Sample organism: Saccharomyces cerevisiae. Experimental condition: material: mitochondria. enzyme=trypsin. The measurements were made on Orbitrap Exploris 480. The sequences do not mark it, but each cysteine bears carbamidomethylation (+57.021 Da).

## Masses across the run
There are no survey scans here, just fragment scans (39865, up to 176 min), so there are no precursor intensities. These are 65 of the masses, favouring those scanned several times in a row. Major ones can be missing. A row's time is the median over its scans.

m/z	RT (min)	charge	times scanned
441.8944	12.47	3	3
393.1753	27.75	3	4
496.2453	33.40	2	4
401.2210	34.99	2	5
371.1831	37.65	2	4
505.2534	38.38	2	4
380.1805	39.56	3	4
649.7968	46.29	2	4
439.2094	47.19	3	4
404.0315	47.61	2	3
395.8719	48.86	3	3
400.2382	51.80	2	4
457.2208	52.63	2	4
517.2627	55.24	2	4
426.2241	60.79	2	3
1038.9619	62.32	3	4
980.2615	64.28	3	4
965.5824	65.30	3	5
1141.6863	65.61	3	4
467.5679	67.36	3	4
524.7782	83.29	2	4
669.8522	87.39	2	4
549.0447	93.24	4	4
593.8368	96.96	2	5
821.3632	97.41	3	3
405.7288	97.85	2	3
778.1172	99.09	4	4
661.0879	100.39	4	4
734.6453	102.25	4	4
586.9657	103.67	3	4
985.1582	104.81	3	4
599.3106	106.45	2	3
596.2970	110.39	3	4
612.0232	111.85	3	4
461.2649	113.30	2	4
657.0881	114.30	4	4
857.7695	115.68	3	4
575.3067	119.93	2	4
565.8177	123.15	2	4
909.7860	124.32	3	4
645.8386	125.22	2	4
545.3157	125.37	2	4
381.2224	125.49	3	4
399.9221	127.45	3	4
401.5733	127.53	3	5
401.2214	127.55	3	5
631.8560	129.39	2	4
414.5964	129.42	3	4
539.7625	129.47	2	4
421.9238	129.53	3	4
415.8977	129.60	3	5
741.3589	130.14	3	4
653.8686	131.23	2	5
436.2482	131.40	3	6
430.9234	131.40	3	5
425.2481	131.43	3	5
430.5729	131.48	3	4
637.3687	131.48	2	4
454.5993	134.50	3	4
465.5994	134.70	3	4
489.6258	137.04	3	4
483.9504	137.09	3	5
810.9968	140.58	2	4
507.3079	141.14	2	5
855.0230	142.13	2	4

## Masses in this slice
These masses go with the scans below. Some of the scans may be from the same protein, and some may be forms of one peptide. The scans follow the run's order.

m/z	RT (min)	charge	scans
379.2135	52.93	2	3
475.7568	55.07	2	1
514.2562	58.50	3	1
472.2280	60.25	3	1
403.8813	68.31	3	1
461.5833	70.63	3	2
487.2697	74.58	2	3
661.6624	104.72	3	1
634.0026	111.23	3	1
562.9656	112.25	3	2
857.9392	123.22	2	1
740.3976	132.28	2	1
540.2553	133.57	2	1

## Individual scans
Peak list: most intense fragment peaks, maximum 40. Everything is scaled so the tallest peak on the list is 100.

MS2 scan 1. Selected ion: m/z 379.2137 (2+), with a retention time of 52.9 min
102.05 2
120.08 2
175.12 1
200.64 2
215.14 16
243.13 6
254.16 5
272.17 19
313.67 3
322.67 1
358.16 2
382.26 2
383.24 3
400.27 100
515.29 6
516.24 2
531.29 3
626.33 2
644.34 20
Peaks accounted for: y1 +R (175.12); y5 (515.29); y6 +E (644.34); y6(2+) (322.67); b2 +IE (243.13); y6-H2O (626.33); y6-H2O(2+) (313.67); a2 (215.14); imm(E) (102.05)
Leading candidate: IEPGSVR
Posterior probability: 45%

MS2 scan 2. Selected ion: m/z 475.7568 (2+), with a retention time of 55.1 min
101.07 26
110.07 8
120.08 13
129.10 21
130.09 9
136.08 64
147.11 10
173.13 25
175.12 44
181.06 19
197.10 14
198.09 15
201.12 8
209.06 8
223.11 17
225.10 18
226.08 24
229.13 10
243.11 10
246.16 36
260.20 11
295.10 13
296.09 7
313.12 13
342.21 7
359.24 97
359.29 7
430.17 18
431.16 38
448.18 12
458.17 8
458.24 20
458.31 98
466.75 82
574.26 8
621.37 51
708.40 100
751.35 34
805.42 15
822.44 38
Peaks accounted for: y1 +R (175.12); y2 +A (246.16); y3 +L (359.24); y4 +V (458.31); y5 +Y (621.37); y6 +S (708.40); y7 +N (822.44); b2 +QN (243.11); y2-NH3 (229.13); y3-NH3 (342.21); y7-NH3 (805.42); b2-H2O (225.10); b2-NH3 (226.08); b3-NH3 (313.12); b5-H2O (574.26); a1 (101.07); precursor-H2O(2+) (466.75); imm(Y) (136.08)
Leading candidate: QNSYVLAR
Posterior probability: 99%

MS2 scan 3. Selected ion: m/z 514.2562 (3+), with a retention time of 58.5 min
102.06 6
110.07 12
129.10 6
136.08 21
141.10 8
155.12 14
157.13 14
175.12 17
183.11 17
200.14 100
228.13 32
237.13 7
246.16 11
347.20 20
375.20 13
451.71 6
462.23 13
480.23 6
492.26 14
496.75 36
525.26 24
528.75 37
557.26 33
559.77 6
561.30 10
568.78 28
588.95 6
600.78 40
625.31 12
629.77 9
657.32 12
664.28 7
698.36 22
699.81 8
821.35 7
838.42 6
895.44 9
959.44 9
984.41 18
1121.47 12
Peaks accounted for: y1 +R (175.12); y2 +A (246.16); y3 +T (347.20); y4 +D (462.23); y5 +V (561.30); y6 +H (698.36); y8(2+) +GM(ox) (451.71); y9 +G (959.44); y9(2+) (480.23); y10(2+) +P (528.75); y11(2+) +G (557.26); y12(2+) +S (600.78); y13(2+) +I (657.32); b2 +NI (228.13); y8-CH4SO (838.42); y9-CH4SO (895.44); y10-CH4SO(2+) (496.75); y11-CH4SO(2+) (525.26); y12-CH4SO(2+) (568.78); a2 (200.14); internal HV (237.13); imm(H) (110.07)
Leading candidate: NIISGPGGM(ox)HVDTAR
Posterior probability: 99%

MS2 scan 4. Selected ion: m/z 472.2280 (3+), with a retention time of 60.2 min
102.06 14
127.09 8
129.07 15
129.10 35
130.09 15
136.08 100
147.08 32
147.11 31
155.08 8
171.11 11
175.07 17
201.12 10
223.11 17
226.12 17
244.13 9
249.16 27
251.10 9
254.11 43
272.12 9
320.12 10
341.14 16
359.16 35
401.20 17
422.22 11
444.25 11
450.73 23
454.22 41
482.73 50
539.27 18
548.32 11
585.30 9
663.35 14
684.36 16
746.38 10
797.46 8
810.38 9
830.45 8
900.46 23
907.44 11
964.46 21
Peaks accounted for: y1 +K (147.11); y4 +CLK (548.32); y5 +D (663.35); y6 +M(ox) (810.38); y7 +P (907.44); y7(2+) (454.22); y8 +G (964.46); y8(2+) (482.73); y9(2+) +L (539.27); b2 +SS (175.07); y1-H2O (129.10); y1-NH3 (130.09); y6-CH4SO (746.38); y7-CH4SO(2+) (422.22); y8-CH4SO (900.46); y8-CH4SO(2+) (450.73); b3-H2O (320.12); a2 (147.08); internal GP-CO (127.09); internal GP (155.08); internal LG (171.11); internal SY-CO (223.11); internal SY (251.10); imm(Y) (136.08)
Leading candidate: SSYLGPM(ox)DCLKK
Posterior probability: 99%

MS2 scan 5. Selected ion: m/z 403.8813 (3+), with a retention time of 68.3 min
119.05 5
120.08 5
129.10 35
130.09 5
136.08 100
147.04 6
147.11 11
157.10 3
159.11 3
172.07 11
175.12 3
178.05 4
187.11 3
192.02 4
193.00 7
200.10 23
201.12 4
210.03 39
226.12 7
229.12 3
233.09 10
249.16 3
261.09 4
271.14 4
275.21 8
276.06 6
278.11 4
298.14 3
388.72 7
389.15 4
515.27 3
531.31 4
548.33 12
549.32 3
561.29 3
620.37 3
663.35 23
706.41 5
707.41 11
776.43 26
Peaks accounted for: y1 +K (147.11); y2 +K (275.21); y4 +CL (548.33); y5 +D (663.35); y6 +I (776.43); y6(2+) (388.72); b2 +YN (278.11); y1-H2O (129.10); y1-NH3 (130.09); y9-NH3(2+) (515.27); b2-NH3 (261.09); internal GV (157.10); internal NG (172.07); internal ID-CO (201.12); internal ID (229.12); internal NGV (271.14); internal DC (276.06); imm(Y) (136.08)
Leading candidate: YNGVIDCLKK
Posterior probability: 99%

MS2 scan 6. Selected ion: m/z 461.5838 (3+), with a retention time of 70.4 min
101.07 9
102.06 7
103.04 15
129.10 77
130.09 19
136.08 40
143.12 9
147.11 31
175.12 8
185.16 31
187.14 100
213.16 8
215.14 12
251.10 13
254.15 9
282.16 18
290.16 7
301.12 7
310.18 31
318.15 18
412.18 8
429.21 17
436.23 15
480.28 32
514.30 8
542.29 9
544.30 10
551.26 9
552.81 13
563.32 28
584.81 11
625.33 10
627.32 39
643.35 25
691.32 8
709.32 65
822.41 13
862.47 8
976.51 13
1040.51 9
Peaks accounted for: y1 +K (147.11); y2 +Y (310.18); y4 +GL (480.28); y5 +M(ox) (627.32); y9 (1040.51); y10(2+) +K (584.81); b2 +TI (215.14); b6 (643.35); y1-H2O (129.10); y1-NH3 (130.09); y5-CH4SO (563.32); y8-CH4SO (862.47); y9-CH4SO (976.51); y10-CH4SO(2+) (552.81); b6-H2O (625.33); a2 (187.14); internal NEG (301.12); internal GIM(ox) (318.15); internal KNEG (429.21); imm(E) (102.06); imm(Y) (136.08)
Leading candidate: TIKNEGIM(ox)GLYK
Posterior probability: 99%

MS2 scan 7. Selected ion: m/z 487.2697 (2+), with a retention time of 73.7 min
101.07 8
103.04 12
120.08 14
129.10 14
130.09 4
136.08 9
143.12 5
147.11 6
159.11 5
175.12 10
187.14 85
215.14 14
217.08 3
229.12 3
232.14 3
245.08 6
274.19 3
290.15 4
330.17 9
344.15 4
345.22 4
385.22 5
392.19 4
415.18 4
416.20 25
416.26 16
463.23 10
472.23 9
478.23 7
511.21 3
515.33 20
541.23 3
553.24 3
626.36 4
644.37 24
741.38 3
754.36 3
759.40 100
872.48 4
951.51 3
Peaks accounted for: y1 +R (175.12); y2 +G (232.14); y3 +L (345.22); y4 +A (416.26); y5 +V (515.33); y6 +E (644.37); y7 +D (759.40); y8 +L (872.48); b2 +TL (215.14); b3 +D (330.17); y6-H2O (626.36); y7-H2O (741.38); a2 (187.14); internal DE-CO (217.08); internal LD (229.12); internal DE (245.08); internal DEV (344.15); internal DEVA (415.18)
Leading candidate: TLDEVALGR
Posterior probability: 99%

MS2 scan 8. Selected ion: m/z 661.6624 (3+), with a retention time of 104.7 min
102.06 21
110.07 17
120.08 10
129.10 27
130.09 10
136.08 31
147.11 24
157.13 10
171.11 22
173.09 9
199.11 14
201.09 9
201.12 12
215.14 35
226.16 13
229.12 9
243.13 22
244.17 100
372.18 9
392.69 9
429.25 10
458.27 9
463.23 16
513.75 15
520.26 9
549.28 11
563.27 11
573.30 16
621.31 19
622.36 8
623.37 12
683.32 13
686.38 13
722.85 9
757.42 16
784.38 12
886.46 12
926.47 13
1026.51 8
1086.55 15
Peaks accounted for: y1 +K (147.11); y2 +P (244.17); y4 +VD (458.27); y5 +D (573.30); y6 +L (686.38); y7 +A (757.42); y8 +E (886.46); y10 +EA (1086.55); b2 +TP (199.11); b6 (621.31); b7(2+) +Y (392.69); b9 +IE (1026.51); b9(2+) (513.75); b10(2+) +A (549.28); y1-NH3 (130.09); y2-H2O (226.16); a2 (171.11); internal EA-CO (173.09); internal EA (201.09); internal EV-CO (201.12); internal EV (229.12); internal PGEVH (520.26); internal PGEVHY (683.32); imm(E) (102.06); imm(H) (110.07); imm(Y) (136.08)
Leading candidate: TPGEVHYIEAEALDVDPK
Posterior probability: 99%

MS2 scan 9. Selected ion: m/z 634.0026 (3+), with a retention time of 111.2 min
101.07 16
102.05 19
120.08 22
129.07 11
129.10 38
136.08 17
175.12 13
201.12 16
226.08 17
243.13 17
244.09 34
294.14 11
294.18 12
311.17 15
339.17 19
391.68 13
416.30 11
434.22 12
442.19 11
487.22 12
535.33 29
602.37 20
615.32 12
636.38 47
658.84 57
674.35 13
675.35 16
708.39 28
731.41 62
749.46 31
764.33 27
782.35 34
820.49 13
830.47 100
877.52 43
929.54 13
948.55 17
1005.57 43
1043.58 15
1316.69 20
Peaks accounted for: y2 +FK (294.18); y5 +GAL (535.33); y6 +T (636.38); y7 +L (749.46); y8 +A (820.49); y9 +G (877.52); y10 +A (948.55); y11 +G (1005.57); b8 (782.35); b8(2+) (391.68); y1-H2O (129.10); b8-H2O (764.33); b15-H2O(2+) (674.35); imm(F) (120.08)
Leading candidate: (fo)-GKHDTAGSIGAGALTGALFK
Posterior probability: 20%
Lower-ranked matches: GK(fo)HDTAGSIGAGALTGALFK, 10%
The fragments leave the site open.

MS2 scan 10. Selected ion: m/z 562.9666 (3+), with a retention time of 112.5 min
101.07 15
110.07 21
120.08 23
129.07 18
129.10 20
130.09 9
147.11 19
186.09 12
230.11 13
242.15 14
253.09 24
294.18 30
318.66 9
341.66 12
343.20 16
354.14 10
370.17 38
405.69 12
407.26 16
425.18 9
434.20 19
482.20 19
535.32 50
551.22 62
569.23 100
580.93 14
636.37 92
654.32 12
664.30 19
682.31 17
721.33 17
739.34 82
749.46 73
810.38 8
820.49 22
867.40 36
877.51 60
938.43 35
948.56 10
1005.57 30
Peaks accounted for: y1 +K (147.11); y2 +F (294.18); y3 +L (407.26); y5 +GA (535.32); y6 +T (636.37); y7 +L (749.46); y8 +A (820.49); y9 +G (877.51); y10 +A (948.56); y11 +G (1005.57); b2 +HD (253.09); b3 +T (354.14); b4 +A (425.18); b5 +G (482.20); b6 +S (569.23); b7 +I (682.31); b7(2+) (341.66); b8 +G (739.34); b8(2+) (370.17); b9 +A (810.38); b9(2+) (405.69); b10 +G (867.40); b10(2+) (434.20); b11 +A (938.43); y1-H2O (129.10); y1-NH3 (130.09); b6-H2O (551.22); b7-H2O (664.30); b8-H2O (721.33); a7 (654.32); internal AG-CO (101.07); internal AG (129.07); internal GAG (186.09); internal TAG (230.11); internal IGA (242.15); internal GALT (343.20); imm(H) (110.07); imm(F) (120.08)
Leading candidate: HDTAGSIGAGALTGALFK
Posterior probability: 99%

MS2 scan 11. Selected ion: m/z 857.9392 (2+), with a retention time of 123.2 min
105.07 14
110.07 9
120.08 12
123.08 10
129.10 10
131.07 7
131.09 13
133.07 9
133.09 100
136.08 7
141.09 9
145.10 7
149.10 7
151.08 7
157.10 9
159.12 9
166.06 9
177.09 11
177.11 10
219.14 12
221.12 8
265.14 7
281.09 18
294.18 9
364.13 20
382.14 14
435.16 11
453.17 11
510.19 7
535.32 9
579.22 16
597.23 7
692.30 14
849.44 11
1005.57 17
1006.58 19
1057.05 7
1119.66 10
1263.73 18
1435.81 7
Against scan 10, the neutral mass is about 27.99 Da heavier. Shared peaks include that scan's y2, y5 and y11. Moved by the same mass: scan 10's b3 to 382.14, b4 to 453.17, b5 to 510.19, b6 to 597.23.
Peaks accounted for: y2 +FK (294.18); y5 +GAL (535.32); y11 (1005.57); b1 +(fo)-H (166.06); b2 +D (281.09); b3 +T (382.14); b4 +A (453.17); b5 +G (510.19); b6 +S (597.23); y1-H2O (129.10); b3-H2O (364.13); b4-H2O (435.16); b6-H2O (579.22); b7-H2O (692.30); precursor-NH3(2+) (849.44); imm(H) (110.07); imm(F) (120.08); y11+i (1006.58)
Leading candidate: (fo)-HDTAGSIGAGALTGALFK
Posterior probability: 90%

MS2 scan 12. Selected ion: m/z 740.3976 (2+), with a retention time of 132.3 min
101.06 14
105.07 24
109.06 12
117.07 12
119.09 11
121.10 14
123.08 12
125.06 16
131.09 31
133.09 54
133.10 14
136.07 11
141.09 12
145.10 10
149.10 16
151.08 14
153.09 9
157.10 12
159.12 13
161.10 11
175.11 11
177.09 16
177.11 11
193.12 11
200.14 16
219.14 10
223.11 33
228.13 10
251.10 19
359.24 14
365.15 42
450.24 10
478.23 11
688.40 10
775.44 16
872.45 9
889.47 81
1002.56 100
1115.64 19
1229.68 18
Peaks accounted for: y3 +ALR (359.24); y6 +TID (688.40); y7 +S (775.44); y8 +N (889.47); y9 +I (1002.56); y10 +I (1115.64); y11 +N (1229.68); b2 +SY (251.10); b3 +N (365.15); b4 +I (478.23); y8-NH3 (872.45); a2 (223.11); a4 (450.24); internal NI-CO (200.14); internal NI (228.13); imm(Y) (136.07)
Leading candidate: SYNIINSTIDALR
Posterior probability: 90%

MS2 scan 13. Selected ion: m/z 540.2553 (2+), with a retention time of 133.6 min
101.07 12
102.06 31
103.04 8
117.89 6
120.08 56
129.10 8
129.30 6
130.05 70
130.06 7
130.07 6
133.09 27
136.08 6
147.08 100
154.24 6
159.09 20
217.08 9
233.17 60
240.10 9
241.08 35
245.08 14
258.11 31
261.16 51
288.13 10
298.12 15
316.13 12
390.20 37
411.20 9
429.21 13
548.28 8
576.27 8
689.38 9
Peaks accounted for: y2 +NK (261.16); y1-H2O (129.10); a1 (102.06); imm(F) (120.08)
Leading candidate: EPEISDFNK at M+1
Posterior probability: 25%

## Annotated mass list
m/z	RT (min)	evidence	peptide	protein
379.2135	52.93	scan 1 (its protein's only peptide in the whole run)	IEPGSVR (only a guess)	SLX9, if the peptide is right (rests on one peptide)
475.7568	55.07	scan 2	QNSYVLAR	ADY2
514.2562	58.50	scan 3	NIISGPGGM(ox)HVDTAR	TIM23
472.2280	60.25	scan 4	SSYLGPM(ox)DCLKK	ODC2
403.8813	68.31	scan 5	YNGVIDCLKK	ODC2
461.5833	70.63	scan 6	TIKNEGIM(ox)GLYK	ODC2
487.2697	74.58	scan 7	TLDEVALGR	MRPS5
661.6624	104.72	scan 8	TPGEVHYIEAEALDVDPK	NDE2
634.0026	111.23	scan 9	(fo)-GKHDTAGSIGAGALTGALFK (only a guess)	TIM23, if the peptide is right
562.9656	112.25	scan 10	HDTAGSIGAGALTGALFK	TIM23
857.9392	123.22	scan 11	(fo)-HDTAGSIGAGALTGALFK	TIM23
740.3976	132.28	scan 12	SYNIINSTIDALR	TIM23
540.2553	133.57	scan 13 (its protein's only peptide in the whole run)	EPEISDFNK at M+1 (only a guess)	RTF1, if the peptide is right (rests on one peptide)

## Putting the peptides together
- Scans 3, 10, 11 and 12: 3 peptides of Mitochondrial import inner membrane translocase subunit TIM23 (TIM23, P32897). These scans cover residues 43-57, 158-170 and 173-190 of its 222 residues. Scan 9 may belong here too.
- Scans 4, 5 and 6: 3 peptides of Mitochondrial 2-oxodicarboxylate carrier 2 (ODC2, Q99297). These scans cover residues 59-68 and 151-174 of its 307 residues.